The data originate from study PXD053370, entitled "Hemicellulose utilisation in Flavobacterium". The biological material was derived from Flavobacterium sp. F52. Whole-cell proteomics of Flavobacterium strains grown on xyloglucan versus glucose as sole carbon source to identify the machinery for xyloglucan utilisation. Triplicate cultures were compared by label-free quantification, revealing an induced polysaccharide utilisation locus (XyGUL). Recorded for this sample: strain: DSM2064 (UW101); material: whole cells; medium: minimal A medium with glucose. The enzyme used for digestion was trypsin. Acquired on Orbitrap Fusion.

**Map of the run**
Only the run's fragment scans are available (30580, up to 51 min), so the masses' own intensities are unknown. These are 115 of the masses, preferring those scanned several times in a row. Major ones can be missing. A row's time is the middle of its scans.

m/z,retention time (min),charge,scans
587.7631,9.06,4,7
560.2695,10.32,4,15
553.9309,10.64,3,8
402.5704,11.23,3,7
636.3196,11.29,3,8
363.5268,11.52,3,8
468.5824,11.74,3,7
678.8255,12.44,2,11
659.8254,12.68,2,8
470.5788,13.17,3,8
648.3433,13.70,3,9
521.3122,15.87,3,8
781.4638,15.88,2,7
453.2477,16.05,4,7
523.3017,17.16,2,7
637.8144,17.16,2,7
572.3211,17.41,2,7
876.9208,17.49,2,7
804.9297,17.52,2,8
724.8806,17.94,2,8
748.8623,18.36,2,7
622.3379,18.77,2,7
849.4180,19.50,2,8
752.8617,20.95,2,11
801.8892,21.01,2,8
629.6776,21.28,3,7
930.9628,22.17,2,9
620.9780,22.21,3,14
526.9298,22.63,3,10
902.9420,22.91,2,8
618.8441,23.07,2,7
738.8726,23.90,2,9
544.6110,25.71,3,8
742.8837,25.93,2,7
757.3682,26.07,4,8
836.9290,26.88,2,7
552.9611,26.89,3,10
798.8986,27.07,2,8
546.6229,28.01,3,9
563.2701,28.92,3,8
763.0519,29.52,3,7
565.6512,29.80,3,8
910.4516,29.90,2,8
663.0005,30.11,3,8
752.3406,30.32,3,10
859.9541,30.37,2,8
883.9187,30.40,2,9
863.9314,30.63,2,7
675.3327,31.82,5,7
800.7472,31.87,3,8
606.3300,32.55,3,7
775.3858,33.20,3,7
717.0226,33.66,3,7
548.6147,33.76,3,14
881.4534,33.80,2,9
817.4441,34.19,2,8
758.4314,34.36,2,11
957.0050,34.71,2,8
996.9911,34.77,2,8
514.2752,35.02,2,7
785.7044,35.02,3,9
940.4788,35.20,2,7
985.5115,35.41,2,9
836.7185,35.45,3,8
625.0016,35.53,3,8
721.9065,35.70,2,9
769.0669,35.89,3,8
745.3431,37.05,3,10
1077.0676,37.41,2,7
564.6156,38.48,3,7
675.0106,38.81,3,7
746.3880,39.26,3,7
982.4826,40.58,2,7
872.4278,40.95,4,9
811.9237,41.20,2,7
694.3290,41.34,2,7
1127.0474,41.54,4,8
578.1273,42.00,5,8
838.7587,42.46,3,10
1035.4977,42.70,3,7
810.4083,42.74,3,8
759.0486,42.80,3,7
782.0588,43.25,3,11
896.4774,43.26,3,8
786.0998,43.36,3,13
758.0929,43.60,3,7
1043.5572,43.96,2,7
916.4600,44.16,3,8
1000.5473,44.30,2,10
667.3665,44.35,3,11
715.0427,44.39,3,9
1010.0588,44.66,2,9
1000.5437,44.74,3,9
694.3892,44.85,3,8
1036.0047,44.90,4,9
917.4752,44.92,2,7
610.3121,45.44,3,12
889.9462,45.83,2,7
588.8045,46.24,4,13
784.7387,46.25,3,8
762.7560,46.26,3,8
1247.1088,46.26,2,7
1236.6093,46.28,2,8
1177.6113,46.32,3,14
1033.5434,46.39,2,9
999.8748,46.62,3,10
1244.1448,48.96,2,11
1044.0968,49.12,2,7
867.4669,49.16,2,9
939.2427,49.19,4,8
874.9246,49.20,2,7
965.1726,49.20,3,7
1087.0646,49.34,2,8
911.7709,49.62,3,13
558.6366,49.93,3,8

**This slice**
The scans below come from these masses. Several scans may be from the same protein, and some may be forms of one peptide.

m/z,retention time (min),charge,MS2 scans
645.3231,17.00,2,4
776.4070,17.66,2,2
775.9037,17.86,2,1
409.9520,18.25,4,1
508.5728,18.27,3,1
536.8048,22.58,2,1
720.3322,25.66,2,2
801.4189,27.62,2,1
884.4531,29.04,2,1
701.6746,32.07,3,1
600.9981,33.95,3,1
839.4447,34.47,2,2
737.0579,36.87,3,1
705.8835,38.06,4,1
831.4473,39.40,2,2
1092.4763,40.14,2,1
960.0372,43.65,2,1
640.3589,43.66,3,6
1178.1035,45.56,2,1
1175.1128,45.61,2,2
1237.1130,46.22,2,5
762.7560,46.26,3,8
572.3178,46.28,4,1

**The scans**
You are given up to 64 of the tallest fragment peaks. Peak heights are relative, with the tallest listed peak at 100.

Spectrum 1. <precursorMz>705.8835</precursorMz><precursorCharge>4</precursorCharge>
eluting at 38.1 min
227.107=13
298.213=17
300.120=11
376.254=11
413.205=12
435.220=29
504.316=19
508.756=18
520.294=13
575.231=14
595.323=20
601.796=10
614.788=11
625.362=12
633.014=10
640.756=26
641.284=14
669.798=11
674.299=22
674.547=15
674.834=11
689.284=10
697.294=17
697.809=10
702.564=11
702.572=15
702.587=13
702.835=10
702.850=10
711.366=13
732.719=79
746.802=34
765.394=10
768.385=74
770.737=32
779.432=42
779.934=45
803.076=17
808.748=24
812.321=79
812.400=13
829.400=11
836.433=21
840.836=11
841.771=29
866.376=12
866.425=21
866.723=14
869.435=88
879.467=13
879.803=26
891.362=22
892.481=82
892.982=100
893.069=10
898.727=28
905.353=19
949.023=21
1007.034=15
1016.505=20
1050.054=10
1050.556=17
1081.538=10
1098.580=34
Fragment annotation: 504.316 -> y4 | 779.432 -> y13 2+ | 892.481 -> y15 2+ | 595.323 -> y15 3+ | 949.023 -> y16 2+ | 633.014 -> y16 3+ | 1050.054 -> y18 2+ | 1098.580 -> y19 2+ | 732.719 -> y19 3+ | 770.737 -> y20 3+ | 808.748 -> y21 3+ | 841.771 -> y22 3+ | 879.467 -> y23 3+ | 298.213 -> b3 | 625.362 -> b6 | 300.120 -> internal PSD | 413.205 -> internal PSDL | 779.934 -> y13 2+ isotope | 879.803 -> y23 3+ isotope | 892.982 -> y15 2+ isotope | 1050.556 -> y18 2+ isotope
Possible identities:
1) ALIVNNPSDLPEPSKLDRVEEPFIK	fairly high

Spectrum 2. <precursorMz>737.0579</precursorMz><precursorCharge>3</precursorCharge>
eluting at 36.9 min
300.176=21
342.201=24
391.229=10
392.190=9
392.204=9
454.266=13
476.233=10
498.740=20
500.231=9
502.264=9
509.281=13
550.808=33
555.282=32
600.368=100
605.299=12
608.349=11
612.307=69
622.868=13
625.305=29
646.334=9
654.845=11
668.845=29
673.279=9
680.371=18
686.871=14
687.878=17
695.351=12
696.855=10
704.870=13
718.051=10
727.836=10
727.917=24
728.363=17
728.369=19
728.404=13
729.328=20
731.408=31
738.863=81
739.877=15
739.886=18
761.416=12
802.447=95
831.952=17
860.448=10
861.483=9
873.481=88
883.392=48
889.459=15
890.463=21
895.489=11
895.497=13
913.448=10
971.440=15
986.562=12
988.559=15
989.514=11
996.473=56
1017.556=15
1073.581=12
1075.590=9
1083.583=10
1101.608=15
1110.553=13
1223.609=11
Fragment annotation: 600.368 -> y5 | 731.408 -> y6 | 802.447 -> y7 | 873.481 -> y8 | 986.562 -> y9 | 550.808 -> y10 2+ | 895.497 -> y16 2+ | 718.051 -> y19 3+ | 605.299 -> b6 | 883.392 -> b8 | 996.473 -> b9 | 498.740 -> b9 2+ | 555.282 -> b10 2+ | 1223.609 -> b11 | 612.307 -> b11 2+ | 668.845 -> b12 2+ | 739.886 -> b14 2+ | 1083.583 -> y10-NH3 | 695.351 -> b13-H2O 2+ | 454.266 -> internal PIKD
Possible identities:
1) GYAQKGDYLINLAAMPIKDK	high

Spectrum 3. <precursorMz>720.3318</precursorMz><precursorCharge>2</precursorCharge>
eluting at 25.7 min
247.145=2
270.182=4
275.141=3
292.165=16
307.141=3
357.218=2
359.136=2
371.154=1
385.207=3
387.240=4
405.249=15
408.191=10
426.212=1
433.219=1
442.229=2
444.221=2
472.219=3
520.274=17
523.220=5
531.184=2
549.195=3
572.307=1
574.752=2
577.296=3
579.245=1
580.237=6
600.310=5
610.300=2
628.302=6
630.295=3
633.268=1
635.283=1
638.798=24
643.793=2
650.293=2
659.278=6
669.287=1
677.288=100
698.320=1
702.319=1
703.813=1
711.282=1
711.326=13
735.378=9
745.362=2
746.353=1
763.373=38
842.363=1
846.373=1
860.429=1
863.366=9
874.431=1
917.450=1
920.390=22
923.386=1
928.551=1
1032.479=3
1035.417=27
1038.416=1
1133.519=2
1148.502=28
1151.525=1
Fragment annotation: 307.141 -> y2 | 408.191 -> y3 | 523.220 -> y4 | 580.237 -> y5 | 677.288 -> y6 | 863.366 -> y7 | 920.390 -> y8 | 1035.417 -> y9 | 1148.502 -> y10 | 574.752 -> y10 2+ | 638.798 -> y11 2+ | 292.165 -> b2 | 405.249 -> b3 | 520.274 -> b4 | 577.296 -> b5 | 763.373 -> b6 | 860.429 -> b7 | 917.450 -> b8 | 1032.479 -> b9 | 1133.519 -> b10 | 659.278 -> y6-H2O | 630.295 -> y11-NH3 2+ | 275.141 -> b2-NH3 | 387.240 -> b3-H2O | 745.362 -> b6-H2O | 746.353 -> b6-NH3 | 735.378 -> a6 | 711.326 -> precursor-H2O 2+ | 359.136 -> internal DGW | 371.154 -> internal PGDT | 472.219 -> internal LDGW | 531.184 -> internal PGDTC(+57.02)
Possible identities:
1) YKLDGWPGDTC(+57.02)K	high

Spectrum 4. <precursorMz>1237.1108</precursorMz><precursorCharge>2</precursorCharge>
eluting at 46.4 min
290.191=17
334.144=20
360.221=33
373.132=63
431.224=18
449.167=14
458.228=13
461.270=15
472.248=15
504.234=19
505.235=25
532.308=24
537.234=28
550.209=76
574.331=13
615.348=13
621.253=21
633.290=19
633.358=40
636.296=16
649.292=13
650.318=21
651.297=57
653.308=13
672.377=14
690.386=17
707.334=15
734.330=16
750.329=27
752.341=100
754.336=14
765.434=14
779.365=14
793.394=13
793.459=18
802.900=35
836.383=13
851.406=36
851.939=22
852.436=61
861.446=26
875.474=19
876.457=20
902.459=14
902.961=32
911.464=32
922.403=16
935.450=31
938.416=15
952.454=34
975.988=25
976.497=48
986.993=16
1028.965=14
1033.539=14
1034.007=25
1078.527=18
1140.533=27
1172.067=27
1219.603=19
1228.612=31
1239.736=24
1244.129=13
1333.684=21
Fragment annotation: no assignments
Possible identities: none found
Some peaks fit a peptide that may have been co-isolated: FVITATGGQTDQISTTVTFDADAI, 2+, precursor 1236.61. Ions: 504.234 -> y5 | 633.358 -> b6 | 651.297 -> y6 | 690.386 -> b7 | 752.341 -> y7 | 1219.603 -> b12

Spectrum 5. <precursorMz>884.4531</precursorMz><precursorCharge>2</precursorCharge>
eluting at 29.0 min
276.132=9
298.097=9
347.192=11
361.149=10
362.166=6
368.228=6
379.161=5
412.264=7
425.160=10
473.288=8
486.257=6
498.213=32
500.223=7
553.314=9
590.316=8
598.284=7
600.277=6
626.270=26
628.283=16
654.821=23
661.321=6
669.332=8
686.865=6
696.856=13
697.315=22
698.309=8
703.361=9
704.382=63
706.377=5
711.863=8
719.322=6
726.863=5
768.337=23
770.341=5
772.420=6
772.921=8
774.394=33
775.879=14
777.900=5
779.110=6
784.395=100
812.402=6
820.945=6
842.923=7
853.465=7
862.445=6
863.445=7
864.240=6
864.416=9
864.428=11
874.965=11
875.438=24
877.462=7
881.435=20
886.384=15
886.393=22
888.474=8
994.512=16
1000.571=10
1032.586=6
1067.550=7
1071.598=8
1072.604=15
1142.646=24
Fragment annotation: 347.192 -> y3 | 703.361 -> y6 | 774.394 -> y7 | 1000.571 -> y9 | 1071.598 -> y10 | 1142.646 -> y11 | 704.382 -> y13 2+ | 784.395 -> y14 2+ | 361.149 -> b3 | 498.213 -> b4 | 626.270 -> b5 | 697.315 -> b6 | 768.337 -> b7 | 881.435 -> b8 | 994.512 -> b9 | 654.821 -> b12 2+ | 775.879 -> b14 2+ | 864.416 -> b8-NH3 | 875.438 -> precursor-H2O 2+ | 298.097 -> internal C(+57.02)H
Possible identities:
1) TVC(+57.02)HQAALLANEIEAK	high

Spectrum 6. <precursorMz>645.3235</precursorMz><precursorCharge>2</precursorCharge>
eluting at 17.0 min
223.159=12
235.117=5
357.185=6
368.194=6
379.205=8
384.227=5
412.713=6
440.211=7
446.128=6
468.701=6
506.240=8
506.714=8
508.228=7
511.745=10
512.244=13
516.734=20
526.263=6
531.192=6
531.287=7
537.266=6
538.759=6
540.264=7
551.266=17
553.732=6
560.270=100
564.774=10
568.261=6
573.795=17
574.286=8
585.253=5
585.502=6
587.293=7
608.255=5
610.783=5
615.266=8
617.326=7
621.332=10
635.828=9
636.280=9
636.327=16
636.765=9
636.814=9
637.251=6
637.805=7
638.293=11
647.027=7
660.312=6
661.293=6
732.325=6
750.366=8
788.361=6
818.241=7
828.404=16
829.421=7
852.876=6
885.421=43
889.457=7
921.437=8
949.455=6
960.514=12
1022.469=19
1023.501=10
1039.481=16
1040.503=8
Fragment annotation: 506.240 -> y4 | 660.312 -> y6 | 828.404 -> y8 | 885.421 -> y9 | 1022.469 -> y10 | 511.745 -> y10 2+ | 560.270 -> y11 2+ | 551.266 -> y11-H2O 2+ | 636.327 -> precursor-H2O 2+ | 636.814 -> precursor-NH3 2+ | 512.244 -> y10 2+ isotope
Possible identities:
1) GIPHGPAPGAMER	fairly high
2) HIQELEETYK	very low
Different peptides fit this precursor.

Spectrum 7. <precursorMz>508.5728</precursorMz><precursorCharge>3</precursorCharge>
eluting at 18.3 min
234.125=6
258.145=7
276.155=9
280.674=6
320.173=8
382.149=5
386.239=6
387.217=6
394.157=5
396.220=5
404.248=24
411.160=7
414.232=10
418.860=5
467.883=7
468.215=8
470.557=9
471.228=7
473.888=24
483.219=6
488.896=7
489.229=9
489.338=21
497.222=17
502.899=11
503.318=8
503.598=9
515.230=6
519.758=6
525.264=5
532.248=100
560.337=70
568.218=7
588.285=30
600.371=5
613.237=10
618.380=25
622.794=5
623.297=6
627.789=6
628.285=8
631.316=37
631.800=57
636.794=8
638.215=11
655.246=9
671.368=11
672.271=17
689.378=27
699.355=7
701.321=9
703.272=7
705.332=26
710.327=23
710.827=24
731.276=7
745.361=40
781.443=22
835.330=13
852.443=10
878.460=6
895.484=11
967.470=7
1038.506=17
Fragment annotation: 276.155 -> y2 | 404.248 -> y3 | 503.318 -> y4 | 560.337 -> y5 | 280.674 -> y5 2+ | 689.378 -> y6 | 852.443 -> y7 | 967.470 -> y8 | 1038.506 -> y9 | 519.758 -> y9 2+ | 588.285 -> y10 2+ | 631.800 -> y11 2+ | 705.332 -> y12 2+ | 470.557 -> y12 3+ | 672.271 -> b6 | 835.330 -> b7 | 258.145 -> y2-H2O | 386.239 -> y3-H2O | 387.217 -> y3-NH3 | 671.368 -> y6-H2O | 622.794 -> y11-H2O 2+ | 623.297 -> y11-NH3 2+ | 655.246 -> b6-NH3 | 234.125 -> a2 | 502.899 -> precursor-NH3 3+ | 411.160 -> internal SHAD | 414.232 -> internal EGVK
Possible identities:
1) NFSHADYEGVKEK	high

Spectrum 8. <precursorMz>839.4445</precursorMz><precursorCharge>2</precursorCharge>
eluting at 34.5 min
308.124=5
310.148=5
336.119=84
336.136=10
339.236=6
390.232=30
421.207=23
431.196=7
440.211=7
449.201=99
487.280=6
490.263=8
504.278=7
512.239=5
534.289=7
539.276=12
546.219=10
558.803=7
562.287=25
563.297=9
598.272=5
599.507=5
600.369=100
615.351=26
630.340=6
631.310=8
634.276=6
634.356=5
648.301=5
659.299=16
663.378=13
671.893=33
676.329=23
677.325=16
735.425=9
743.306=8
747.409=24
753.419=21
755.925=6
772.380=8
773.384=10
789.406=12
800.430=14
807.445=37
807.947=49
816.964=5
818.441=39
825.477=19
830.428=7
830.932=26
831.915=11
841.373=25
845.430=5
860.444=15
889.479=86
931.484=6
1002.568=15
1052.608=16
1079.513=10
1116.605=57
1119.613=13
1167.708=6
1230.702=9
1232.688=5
Fragment annotation: 390.232 -> y3 | 600.369 -> y5 | 747.409 -> y6 | 818.441 -> y7 | 889.479 -> y8 | 1002.568 -> y9 | 1116.605 -> y10 | 558.803 -> y10 2+ | 615.351 -> y11 2+ | 671.893 -> y12 2+ | 753.419 -> y13 2+ | 336.119 -> b3 | 449.201 -> b4 | 562.287 -> b5 | 676.329 -> b6 | 789.406 -> b7 | 860.444 -> b8 | 931.484 -> b9 | 800.430 -> y7-H2O | 825.477 -> y8-CH4SO | 1052.608 -> y10-CH4SO | 663.378 -> y12-NH3 2+ | 431.196 -> b4-H2O | 659.299 -> b6-NH3 | 772.380 -> b7-NH3 | 308.124 -> a3 | 421.207 -> a4 | 534.289 -> a5 | 807.445 -> precursor-CH4SO 2+ | 830.428 -> precursor-H2O 2+ | 830.932 -> precursor-NH3 2+ | 339.236 -> internal PIK | 504.278 -> internal YLIN | 807.947 -> precursor-CH4SO 2+ isotope
Possible identities:
1) GDYLINLAAM(+15.99)PIKDK	high

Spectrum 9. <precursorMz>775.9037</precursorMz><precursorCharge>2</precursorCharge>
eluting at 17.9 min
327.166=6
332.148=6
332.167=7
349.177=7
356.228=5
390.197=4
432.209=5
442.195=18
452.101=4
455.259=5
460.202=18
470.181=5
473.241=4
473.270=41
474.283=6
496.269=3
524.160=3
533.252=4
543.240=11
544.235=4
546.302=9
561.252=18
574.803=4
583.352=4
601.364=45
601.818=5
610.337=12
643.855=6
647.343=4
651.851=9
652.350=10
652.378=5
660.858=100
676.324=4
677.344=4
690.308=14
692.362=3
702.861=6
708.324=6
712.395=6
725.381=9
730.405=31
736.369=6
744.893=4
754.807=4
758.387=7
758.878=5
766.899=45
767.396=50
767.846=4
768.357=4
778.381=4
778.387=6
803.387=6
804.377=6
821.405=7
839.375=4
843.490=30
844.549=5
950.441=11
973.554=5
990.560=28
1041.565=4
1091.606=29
Fragment annotation: 473.270 -> y4 | 601.364 -> y5 | 730.405 -> y6 | 843.490 -> y7 | 990.560 -> y8 | 1091.606 -> y9 | 546.302 -> y9 2+ | 610.337 -> y10 2+ | 660.858 -> y11 2+ | 725.381 -> y12 2+ | 332.148 -> b3 | 460.202 -> b4 | 561.252 -> b5 | 708.324 -> b6 | 821.405 -> b7 | 950.441 -> b8 | 702.861 -> b12 2+ | 455.259 -> y4-H2O | 583.352 -> y5-H2O | 712.395 -> y6-H2O | 601.818 -> y10-NH3 2+ | 651.851 -> y11-H2O 2+ | 652.350 -> y11-NH3 2+ | 442.195 -> b4-H2O | 543.240 -> b5-H2O | 690.308 -> b6-H2O | 803.387 -> b7-H2O | 804.377 -> b7-NH3 | 432.209 -> a4 | 533.252 -> a5 | 766.899 -> precursor-H2O 2+ | 767.396 -> precursor-NH3 2+ | 327.166 -> internal PTQ
Possible identities:
1) TETQTFLEKPTQK	high

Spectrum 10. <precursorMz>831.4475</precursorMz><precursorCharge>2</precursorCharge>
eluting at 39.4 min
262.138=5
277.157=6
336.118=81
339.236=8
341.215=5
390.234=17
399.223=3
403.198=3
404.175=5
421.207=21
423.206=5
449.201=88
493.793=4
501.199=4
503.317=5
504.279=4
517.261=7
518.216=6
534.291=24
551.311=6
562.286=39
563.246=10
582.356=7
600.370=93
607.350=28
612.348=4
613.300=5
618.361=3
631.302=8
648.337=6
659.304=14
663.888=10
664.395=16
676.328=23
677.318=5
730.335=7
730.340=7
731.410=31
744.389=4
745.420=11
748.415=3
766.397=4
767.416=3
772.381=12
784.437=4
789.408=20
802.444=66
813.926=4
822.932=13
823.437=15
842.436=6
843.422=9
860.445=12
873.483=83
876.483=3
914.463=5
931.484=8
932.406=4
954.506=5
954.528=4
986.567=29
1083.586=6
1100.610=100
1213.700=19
Relative to scan 8, the neutral mass is about 15.99 Da lighter. Recurring here: scan 8's b4, b5, b6, b7, b8, b9, y3 and y5. Moved by the same mass: that scan's y6 to 731.410, y7 to 802.444, y8 to 873.483, y9 to 986.567, y10 to 1100.610.
Fragment annotation: 262.138 -> y2 | 390.234 -> y3 | 503.317 -> y4 | 600.370 -> y5 | 731.410 -> y6 | 802.444 -> y7 | 873.483 -> y8 | 986.567 -> y9 | 1100.610 -> y10 | 1213.700 -> y11 | 607.350 -> y11 2+ | 663.888 -> y12 2+ | 745.420 -> y13 2+ | 336.118 -> b3 | 449.201 -> b4 | 562.286 -> b5 | 676.328 -> b6 | 789.408 -> b7 | 860.445 -> b8 | 931.484 -> b9 | 582.356 -> y5-H2O | 784.437 -> y7-H2O | 1083.586 -> y10-NH3 | 659.304 -> b6-NH3 | 772.381 -> b7-NH3 | 842.436 -> b8-H2O | 843.422 -> b8-NH3 | 914.463 -> b9-NH3 | 421.207 -> a4 | 534.291 -> a5 | 648.337 -> a6 | 822.932 -> precursor-NH3 2+ | 339.236 -> internal PIK | 341.215 -> internal LIN | 504.279 -> internal YLIN | 823.437 -> precursor-NH3 2+ isotope
Possible identities:
1) GDYLINLAAMPIKDK	high

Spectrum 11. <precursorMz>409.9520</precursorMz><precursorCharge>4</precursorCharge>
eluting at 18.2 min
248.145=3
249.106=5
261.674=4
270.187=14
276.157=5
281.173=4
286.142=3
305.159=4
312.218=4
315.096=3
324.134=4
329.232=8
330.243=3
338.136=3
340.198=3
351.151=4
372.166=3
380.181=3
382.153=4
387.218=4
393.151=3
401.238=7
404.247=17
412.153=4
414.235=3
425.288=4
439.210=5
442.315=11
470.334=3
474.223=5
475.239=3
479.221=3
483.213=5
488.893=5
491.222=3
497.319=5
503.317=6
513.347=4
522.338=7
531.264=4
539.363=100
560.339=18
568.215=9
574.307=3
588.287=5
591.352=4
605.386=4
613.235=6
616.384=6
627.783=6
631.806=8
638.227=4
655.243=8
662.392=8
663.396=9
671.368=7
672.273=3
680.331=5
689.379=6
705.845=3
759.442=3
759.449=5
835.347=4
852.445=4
Relative to scan 7, the neutral mass is about 113.08 Da heavier. The peaks in common include that scan's y2, y3, y4, y5, y6, y7, y10 2+ and y11 2+.
Fragment annotation: 276.157 -> y2 | 404.247 -> y3 | 503.317 -> y4 | 560.339 -> y5 | 689.379 -> y6 | 852.445 -> y7 | 588.287 -> y10 2+ | 631.806 -> y11 2+ | 387.218 -> y3-NH3 | 671.368 -> y6-H2O | 475.239 -> y8-H2O 2+
Possible identities:
1) INFSHADYEGVKEK	high

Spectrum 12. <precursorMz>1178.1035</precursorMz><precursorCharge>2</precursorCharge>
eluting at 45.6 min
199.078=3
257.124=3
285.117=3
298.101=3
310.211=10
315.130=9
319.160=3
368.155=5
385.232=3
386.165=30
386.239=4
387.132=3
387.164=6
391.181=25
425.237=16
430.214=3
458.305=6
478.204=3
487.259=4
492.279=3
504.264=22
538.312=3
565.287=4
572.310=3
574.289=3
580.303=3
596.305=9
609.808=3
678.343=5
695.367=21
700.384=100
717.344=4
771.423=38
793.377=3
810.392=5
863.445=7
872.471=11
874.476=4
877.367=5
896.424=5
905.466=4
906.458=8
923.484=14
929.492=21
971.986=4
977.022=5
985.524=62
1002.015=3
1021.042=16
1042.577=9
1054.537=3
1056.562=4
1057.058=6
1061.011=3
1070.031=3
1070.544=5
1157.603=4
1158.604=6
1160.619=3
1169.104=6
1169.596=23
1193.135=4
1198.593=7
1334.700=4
Fragment annotation: 391.181 -> y3 | 504.264 -> y4 | 700.384 -> y6 | 771.423 -> y7 | 872.471 -> y8 | 929.492 -> y9 | 1042.577 -> y10 | 1157.603 -> y11 | 985.524 -> y18 2+ | 1021.042 -> y19 2+ | 1056.562 -> y20 2+ | 315.130 -> b3 | 386.165 -> b4 | 596.305 -> b6 | 695.367 -> b7 | 810.392 -> b8 | 923.484 -> b9 | 1070.544 -> b10 | 1198.593 -> b11 | 977.022 -> y18-NH3 2+ | 298.101 -> b3-NH3 | 368.155 -> b4-H2O | 678.343 -> b7-NH3 | 793.377 -> b8-NH3 | 905.466 -> b9-H2O | 906.458 -> b9-NH3 | 1169.104 -> precursor-H2O 2+ | 1169.596 -> precursor-NH3 2+ | 257.124 -> internal NAA | 310.211 -> internal PIV | 425.237 -> internal PIVD | 1057.058 -> y20 2+ isotope
Possible identities:
1) ENAAPIVDLFQDLGTAPVIDEK	high

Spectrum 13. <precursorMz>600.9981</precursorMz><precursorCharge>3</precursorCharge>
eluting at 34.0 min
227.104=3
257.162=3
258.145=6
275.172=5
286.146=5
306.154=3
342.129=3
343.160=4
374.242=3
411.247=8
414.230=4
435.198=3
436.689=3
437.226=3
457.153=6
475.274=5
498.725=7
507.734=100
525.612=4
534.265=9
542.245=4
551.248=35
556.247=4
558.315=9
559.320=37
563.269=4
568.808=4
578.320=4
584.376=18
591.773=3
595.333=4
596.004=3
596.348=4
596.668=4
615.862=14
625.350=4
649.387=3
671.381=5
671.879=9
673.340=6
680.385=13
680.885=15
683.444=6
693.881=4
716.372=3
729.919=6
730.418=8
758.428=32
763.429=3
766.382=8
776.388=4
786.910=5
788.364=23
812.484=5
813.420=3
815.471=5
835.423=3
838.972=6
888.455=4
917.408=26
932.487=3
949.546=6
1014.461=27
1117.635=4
Fragment annotation: 275.172 -> y2 | 374.242 -> y3 | 584.376 -> y5 | 683.444 -> y6 | 812.484 -> y7 | 949.546 -> y8 | 475.274 -> y8 2+ | 1117.635 -> y10 | 559.320 -> y10 2+ | 615.862 -> y11 2+ | 680.385 -> y12 2+ | 729.919 -> y13 2+ | 758.428 -> y14 2+ | 343.160 -> b4 | 257.162 -> y2-H2O | 671.381 -> y12-H2O 2+ | 258.145 -> a3 | 306.154 -> internal PAH | 435.198 -> internal PAHE | 534.265 -> internal PAHEV | 680.885 -> y12 2+ isotope | 730.418 -> y13 2+ isotope
Possible identities:
1) GDLGVELPAHEVPLVQK	high

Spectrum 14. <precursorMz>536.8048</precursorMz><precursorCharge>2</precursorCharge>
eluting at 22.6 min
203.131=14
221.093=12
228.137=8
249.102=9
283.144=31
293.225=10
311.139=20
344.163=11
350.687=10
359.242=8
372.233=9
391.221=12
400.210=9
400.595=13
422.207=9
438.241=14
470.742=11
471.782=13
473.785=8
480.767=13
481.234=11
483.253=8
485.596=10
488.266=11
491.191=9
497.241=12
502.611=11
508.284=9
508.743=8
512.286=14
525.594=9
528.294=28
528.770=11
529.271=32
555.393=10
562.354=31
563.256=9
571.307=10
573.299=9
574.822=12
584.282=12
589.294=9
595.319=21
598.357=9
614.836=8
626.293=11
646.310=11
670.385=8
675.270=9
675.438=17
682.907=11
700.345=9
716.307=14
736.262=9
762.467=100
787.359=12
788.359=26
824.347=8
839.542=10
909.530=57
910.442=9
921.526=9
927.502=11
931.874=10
Fragment annotation: 562.354 -> y5 | 675.438 -> y6 | 762.467 -> y7 | 909.530 -> y8 | 311.139 -> b2 | 283.144 -> a2 | 528.294 -> precursor-NH3 2+
Possible identities:
1) YFSLTSVKK	high

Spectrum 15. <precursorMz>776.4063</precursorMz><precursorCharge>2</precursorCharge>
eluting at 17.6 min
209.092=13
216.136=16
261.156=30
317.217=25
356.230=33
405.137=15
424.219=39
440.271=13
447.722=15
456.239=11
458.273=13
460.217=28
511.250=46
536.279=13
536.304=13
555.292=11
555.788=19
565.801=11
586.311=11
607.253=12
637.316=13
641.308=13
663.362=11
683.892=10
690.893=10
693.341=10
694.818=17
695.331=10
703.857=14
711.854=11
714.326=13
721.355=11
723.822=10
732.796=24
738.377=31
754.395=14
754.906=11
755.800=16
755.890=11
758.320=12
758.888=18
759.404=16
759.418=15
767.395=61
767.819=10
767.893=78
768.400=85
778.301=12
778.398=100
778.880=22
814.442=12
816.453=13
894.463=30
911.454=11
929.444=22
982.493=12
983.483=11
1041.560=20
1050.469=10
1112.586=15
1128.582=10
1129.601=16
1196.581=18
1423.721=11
Fragment annotation: 261.156 -> y2 | 424.219 -> y3 | 511.250 -> y4 | 738.377 -> y6 | 894.463 -> y8 | 1196.581 -> y11 | 1423.721 -> y13 | 356.230 -> b3 | 814.442 -> b8 | 1041.560 -> b10 | 1128.582 -> b11 | 721.355 -> y6-NH3 | 703.857 -> y13-NH3 2+ | 911.454 -> b9-NH3 | 456.239 -> b9-NH3 2+ | 555.788 -> b11-H2O 2+ | 767.395 -> precursor-H2O 2+ | 767.893 -> precursor-NH3 2+ | 768.400 -> precursor-NH3 2+ isotope
Possible identities:
1) KNITNSGVNLSYNK	high

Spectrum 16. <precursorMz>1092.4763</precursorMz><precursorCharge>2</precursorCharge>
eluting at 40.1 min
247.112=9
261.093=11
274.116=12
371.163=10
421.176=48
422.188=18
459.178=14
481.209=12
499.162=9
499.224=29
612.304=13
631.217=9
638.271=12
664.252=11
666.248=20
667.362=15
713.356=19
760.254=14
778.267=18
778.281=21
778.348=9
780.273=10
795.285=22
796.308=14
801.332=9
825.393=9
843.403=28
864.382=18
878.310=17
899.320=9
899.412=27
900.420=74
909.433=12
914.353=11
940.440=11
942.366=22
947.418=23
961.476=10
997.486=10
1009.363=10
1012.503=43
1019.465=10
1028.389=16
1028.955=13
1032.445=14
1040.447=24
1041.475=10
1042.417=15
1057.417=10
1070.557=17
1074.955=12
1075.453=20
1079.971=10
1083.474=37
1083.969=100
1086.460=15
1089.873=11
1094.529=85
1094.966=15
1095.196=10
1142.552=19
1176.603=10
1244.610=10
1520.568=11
Fragment annotation: 371.163 -> y3 | 499.224 -> y4 | 612.304 -> y5 | 713.356 -> y6 | 899.412 -> y8 | 1012.503 -> y9 | 421.176 -> b3 | 666.248 -> b5 | 795.285 -> b6 | 942.366 -> b7 | 481.209 -> y4-H2O | 1019.465 -> y17-H2O 2+ | 274.116 -> b2-H2O | 778.267 -> b6-NH3 | 1083.474 -> precursor-H2O 2+ | 1083.969 -> precursor-NH3 2+
Possible identities:
1) QYEMNEFTEIGETIQHQS	high

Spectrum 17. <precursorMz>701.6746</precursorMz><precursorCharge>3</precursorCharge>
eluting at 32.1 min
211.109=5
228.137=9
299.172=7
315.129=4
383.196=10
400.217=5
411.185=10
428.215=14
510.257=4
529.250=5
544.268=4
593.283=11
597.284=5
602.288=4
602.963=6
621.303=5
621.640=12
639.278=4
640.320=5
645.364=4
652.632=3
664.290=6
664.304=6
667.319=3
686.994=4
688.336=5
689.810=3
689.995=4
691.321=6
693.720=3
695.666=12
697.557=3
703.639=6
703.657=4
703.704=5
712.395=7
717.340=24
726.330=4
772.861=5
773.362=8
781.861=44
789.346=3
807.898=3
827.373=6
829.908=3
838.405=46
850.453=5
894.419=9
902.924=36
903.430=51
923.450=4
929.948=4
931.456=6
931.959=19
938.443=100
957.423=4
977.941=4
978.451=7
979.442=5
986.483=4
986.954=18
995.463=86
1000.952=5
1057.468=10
Fragment annotation: 510.257 -> y4 | 597.284 -> y5 | 726.330 -> y6 | 827.373 -> y7 | 1057.468 -> y9 | 593.283 -> y10 2+ | 717.340 -> y12 2+ | 781.861 -> y13 2+ | 838.405 -> y14 2+ | 902.924 -> y15 2+ | 602.288 -> y15 3+ | 938.443 -> y16 2+ | 995.463 -> y17 2+ | 228.137 -> b2 | 299.172 -> b3 | 428.215 -> b4 | 772.861 -> y13-H2O 2+ | 773.362 -> y13-NH3 2+ | 894.419 -> y15-NH3 2+ | 929.948 -> y16-NH3 2+ | 986.954 -> y17-NH3 2+ | 211.109 -> b2-NH3 | 411.185 -> b4-NH3 | 400.217 -> a4 | 695.666 -> precursor-H2O 3+ | 315.129 -> internal NAE | 903.430 -> y15 2+ isotope
Possible identities:
1) INAEIETFKTETESFSEK	high

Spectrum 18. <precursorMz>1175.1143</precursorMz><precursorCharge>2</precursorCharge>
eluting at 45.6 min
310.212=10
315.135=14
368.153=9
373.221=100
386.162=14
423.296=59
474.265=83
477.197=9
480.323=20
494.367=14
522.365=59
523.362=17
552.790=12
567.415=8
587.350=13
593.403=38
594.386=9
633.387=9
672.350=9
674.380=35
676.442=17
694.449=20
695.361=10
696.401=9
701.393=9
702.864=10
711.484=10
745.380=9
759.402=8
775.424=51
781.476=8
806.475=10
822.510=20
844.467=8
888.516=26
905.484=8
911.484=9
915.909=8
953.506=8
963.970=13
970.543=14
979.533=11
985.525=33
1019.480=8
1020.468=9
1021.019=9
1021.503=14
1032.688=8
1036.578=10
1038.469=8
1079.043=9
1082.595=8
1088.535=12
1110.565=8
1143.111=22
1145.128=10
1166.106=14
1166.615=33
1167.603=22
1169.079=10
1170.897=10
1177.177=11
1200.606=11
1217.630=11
Fragment annotation: 373.221 -> y3 | 474.265 -> y4 | 587.350 -> y5 | 674.380 -> y6 | 775.424 -> y7 | 888.516 -> y8 | 963.970 -> y17 2+ | 310.212 -> b3 | 423.296 -> b4 | 522.365 -> b5 | 593.403 -> b6 | 694.449 -> b7 | 822.510 -> b8 | 676.442 -> b7-H2O | 1036.578 -> b10-CH4SO | 494.367 -> a5 | 1143.111 -> precursor-CH4SO 2+ | 1166.106 -> precursor-H2O 2+ | 1166.615 -> precursor-H2O 2+ isotope
Possible identities:
1) IPVIVATQMM(+15.99)ETMITSLTPTR	low
2) IPVIVATQM(+15.99)METMITSLTPTR	very low
3) IPVIVATQMMETM(+15.99)ITSLTPTR	very low
Localization is not certain.

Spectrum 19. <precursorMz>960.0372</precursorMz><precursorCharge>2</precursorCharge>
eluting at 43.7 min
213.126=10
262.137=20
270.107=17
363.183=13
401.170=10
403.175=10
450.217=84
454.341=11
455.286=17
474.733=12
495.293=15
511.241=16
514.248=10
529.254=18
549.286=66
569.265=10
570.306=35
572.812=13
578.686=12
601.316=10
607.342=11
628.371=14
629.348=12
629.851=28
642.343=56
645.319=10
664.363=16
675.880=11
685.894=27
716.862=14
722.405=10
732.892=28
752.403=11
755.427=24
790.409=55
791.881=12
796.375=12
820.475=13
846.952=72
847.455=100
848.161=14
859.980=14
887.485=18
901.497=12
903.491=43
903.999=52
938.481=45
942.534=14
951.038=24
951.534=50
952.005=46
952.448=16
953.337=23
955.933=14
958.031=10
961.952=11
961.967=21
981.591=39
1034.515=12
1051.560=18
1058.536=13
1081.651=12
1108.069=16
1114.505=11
Fragment annotation: 262.137 -> y2 | 363.183 -> y3 | 450.217 -> y4 | 549.286 -> y5 | 938.481 -> y8 | 1051.560 -> y9 | 732.892 -> y13 2+ | 790.409 -> y14 2+ | 846.952 -> y15 2+ | 903.491 -> y16 2+ | 455.286 -> b4 | 570.306 -> b5 | 755.427 -> b7 | 981.591 -> b9 | 629.348 -> b11 2+ | 685.894 -> b12 2+ | 1034.515 -> y9-NH3 | 820.475 -> b15-H2O 2+ | 951.038 -> precursor-H2O 2+ | 951.534 -> precursor-NH3 2+ | 847.455 -> y15 2+ isotope | 903.999 -> y16 2+ isotope
Possible identities:
1) ILLDDGKLIFEIVSTDK	high

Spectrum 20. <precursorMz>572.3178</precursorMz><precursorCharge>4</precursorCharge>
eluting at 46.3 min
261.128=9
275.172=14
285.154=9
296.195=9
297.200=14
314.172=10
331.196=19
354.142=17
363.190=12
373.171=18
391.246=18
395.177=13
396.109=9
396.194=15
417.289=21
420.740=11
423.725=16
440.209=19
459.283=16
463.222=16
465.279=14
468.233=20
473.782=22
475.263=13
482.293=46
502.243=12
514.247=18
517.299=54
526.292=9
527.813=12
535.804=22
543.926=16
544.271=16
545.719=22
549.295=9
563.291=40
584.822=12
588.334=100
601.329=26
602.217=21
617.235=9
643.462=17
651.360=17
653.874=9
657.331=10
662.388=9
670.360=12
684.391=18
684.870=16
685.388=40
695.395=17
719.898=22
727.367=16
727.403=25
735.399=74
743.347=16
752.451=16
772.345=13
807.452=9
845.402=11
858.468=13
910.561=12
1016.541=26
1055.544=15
Fragment annotation: 275.172 -> y2 | 517.299 -> y4 | 588.334 -> y5 | 735.399 -> y6 | 482.293 -> b5 | 719.898 -> b14 2+ | 1016.541 -> y9-H2O | 601.329 -> y11-NH3 2+ | 296.195 -> b3-H2O | 807.452 -> b8-H2O | 526.292 -> b10-NH3 2+ | 314.172 -> internal AIE | 373.171 -> internal EKD
Possible identities:
1) ISLPALTEKDIADAIFAIEQK	fairly high

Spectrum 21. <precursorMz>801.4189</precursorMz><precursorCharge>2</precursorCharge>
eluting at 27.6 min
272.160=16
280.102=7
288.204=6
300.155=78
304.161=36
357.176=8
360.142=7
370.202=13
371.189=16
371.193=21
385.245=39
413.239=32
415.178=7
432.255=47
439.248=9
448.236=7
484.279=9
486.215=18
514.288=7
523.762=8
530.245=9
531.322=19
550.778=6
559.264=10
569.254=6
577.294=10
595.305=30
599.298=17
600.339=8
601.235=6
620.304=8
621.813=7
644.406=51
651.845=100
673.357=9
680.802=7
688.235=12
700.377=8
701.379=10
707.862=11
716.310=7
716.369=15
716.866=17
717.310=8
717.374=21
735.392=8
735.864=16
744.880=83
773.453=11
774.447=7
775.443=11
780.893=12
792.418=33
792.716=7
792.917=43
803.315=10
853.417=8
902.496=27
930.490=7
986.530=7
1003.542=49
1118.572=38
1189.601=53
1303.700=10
Fragment annotation: 304.161 -> y2 | 432.255 -> y3 | 531.322 -> y4 | 644.406 -> y5 | 773.453 -> y6 | 902.496 -> y7 | 1003.542 -> y8 | 1118.572 -> y9 | 1189.601 -> y10 | 595.305 -> y10 2+ | 651.845 -> y11 2+ | 716.369 -> y12 2+ | 744.880 -> y13 2+ | 300.155 -> b3 | 413.239 -> b4 | 484.279 -> b5 | 599.298 -> b6 | 986.530 -> y8-NH3 | 550.778 -> y9-H2O 2+ | 707.862 -> y12-NH3 2+ | 735.864 -> y13-H2O 2+ | 272.160 -> a3 | 385.245 -> a4 | 792.418 -> precursor-H2O 2+ | 792.917 -> precursor-NH3 2+ | 360.142 -> internal TEE | 371.193 -> internal GEIA | 716.866 -> y12 2+ isotope | 717.374 -> y12 2+ 2nd isotope
Possible identities:
1) IGEIADTEELVKER	high

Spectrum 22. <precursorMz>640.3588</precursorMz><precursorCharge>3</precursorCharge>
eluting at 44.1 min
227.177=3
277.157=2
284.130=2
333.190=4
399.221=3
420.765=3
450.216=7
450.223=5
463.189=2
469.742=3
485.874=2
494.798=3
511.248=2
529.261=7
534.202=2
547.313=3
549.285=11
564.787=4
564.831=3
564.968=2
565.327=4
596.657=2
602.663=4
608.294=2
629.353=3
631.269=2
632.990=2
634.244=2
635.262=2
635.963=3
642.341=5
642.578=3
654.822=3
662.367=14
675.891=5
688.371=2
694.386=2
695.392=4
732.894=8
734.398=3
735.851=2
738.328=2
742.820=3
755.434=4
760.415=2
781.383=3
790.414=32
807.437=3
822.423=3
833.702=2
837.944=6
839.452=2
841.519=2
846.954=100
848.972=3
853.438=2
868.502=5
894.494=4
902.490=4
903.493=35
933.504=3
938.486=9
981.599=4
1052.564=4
The same neutral mass as scan 19, in a different charge state and at about the same time. The peaks in common include that scan's b11 2+, y4, y5, y8, y13 2+, y14 2+, y15 2+ and y16 2+.
Fragment annotation: 450.216 -> y4 | 549.285 -> y5 | 662.367 -> y6 | 938.486 -> y8 | 469.742 -> y8 2+ | 732.894 -> y13 2+ | 790.414 -> y14 2+ | 846.954 -> y15 2+ | 564.968 -> y15 3+ | 903.493 -> y16 2+ | 602.663 -> y16 3+ | 227.177 -> b2 | 755.434 -> b7 | 868.502 -> b8 | 981.599 -> b9 | 564.831 -> b10 2+ | 629.353 -> b11 2+ | 837.944 -> y15-H2O 2+ | 894.494 -> y16-H2O 2+ | 565.327 -> b10 2+ isotope
Possible identities:
1) ILLDDGKLIFEIVSTDK	high

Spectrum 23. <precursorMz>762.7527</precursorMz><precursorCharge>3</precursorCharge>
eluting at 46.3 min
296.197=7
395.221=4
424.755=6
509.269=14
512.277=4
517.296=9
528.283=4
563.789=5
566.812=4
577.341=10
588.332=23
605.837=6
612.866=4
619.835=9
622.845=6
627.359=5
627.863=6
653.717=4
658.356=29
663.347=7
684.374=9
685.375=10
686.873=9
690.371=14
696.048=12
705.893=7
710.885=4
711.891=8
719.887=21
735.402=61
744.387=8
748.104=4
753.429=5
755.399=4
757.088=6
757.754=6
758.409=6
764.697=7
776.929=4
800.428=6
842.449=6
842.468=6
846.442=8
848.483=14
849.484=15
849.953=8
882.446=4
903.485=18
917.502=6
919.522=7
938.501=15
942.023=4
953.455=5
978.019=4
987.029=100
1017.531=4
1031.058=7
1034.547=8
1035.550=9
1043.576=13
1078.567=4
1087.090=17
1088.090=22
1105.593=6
Same neutral mass as scan 20, in a different charge state and at about the same time. Shared peaks include that scan's b14 2+, y4, y5 and y6.
Fragment annotation: 517.296 -> y4 | 588.332 -> y5 | 735.402 -> y6 | 848.483 -> y7 | 919.522 -> y8 | 1034.547 -> y9 | 1105.593 -> y10 | 846.442 -> y15 2+ | 938.501 -> y17 2+ | 987.029 -> y18 2+ | 658.356 -> y18 3+ | 1043.576 -> y19 2+ | 696.048 -> y19 3+ | 1087.090 -> y20 2+ | 684.374 -> b13 2+ | 719.887 -> b14 2+ | 942.023 -> b18 2+ | 1017.531 -> y9-NH3 | 509.269 -> y9-NH3 2+ | 978.019 -> y18-H2O 2+ | 1078.567 -> y20-NH3 2+ | 296.197 -> b3-H2O | 710.885 -> b14-H2O 2+ | 757.088 -> precursor-NH3 3+ | 849.484 -> y7 isotope | 1035.550 -> y9 isotope
Possible identities:
1) ISLPALTEKDIADAIFAIEQK	high

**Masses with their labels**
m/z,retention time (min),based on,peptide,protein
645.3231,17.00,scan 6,GIPHGPAPGAMER,"Homogentisate 1,2-dioxygenase (A0ABY0LDB6)"
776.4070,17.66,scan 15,KNITNSGVNLSYNK,-
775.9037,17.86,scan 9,TETQTFLEKPTQK,-
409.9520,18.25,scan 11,INFSHADYEGVKEK,Pyruvate kinase (A0A444W269)
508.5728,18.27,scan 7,NFSHADYEGVKEK,Pyruvate kinase (A0A444W269)
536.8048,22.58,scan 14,YFSLTSVKK,-
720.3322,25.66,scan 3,YKLDGWPGDTC(+57.02)K,-
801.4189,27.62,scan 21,IGEIADTEELVKER,-
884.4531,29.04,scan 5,TVC(+57.02)HQAALLANEIEAK,Pyruvate kinase (A0A444W269)
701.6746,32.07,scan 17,INAEIETFKTETESFSEK,-
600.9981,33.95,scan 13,GDLGVELPAHEVPLVQK,Pyruvate kinase (A0A444W269)
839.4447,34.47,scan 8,GDYLINLAAM(+15.99)PIKDK,Pyruvate kinase (A0A444W269)
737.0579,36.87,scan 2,GYAQKGDYLINLAAMPIKDK,Pyruvate kinase (A0A444W269)
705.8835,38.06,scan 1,ALIVNNPSDLPEPSKLDRVEEPFIK,-
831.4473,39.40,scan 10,GDYLINLAAMPIKDK,Pyruvate kinase (A0A444W269)
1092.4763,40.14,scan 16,QYEMNEFTEIGETIQHQS,-
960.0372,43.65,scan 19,ILLDDGKLIFEIVSTDK,Pyruvate kinase (A0A444W269)
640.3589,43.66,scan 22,ILLDDGKLIFEIVSTDK,Pyruvate kinase (A0A444W269)
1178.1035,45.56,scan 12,ENAAPIVDLFQDLGTAPVIDEK,-
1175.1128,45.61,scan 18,IPVIVATQMM(+15.99)ETMITSLTPTR (site uncertain),Pyruvate kinase (A0A444W269)
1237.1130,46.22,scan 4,unknown,-
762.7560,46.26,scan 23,ISLPALTEKDIADAIFAIEQK,Pyruvate kinase (A0A444W269)
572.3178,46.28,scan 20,ISLPALTEKDIADAIFAIEQK,Pyruvate kinase (A0A444W269)

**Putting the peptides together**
- Scans 2, 5, 7, 8, 10, 11, 13, 18, 19, 20, 22 and 23: 9 peptides of Pyruvate kinase (NU08_0745, A0A444W269, Flavobacterium anhuiense). These scans cover residues 36-49, 124-140, 167-187, 247-263, 274-294, 361-376 and 446-465 of its 477 residues.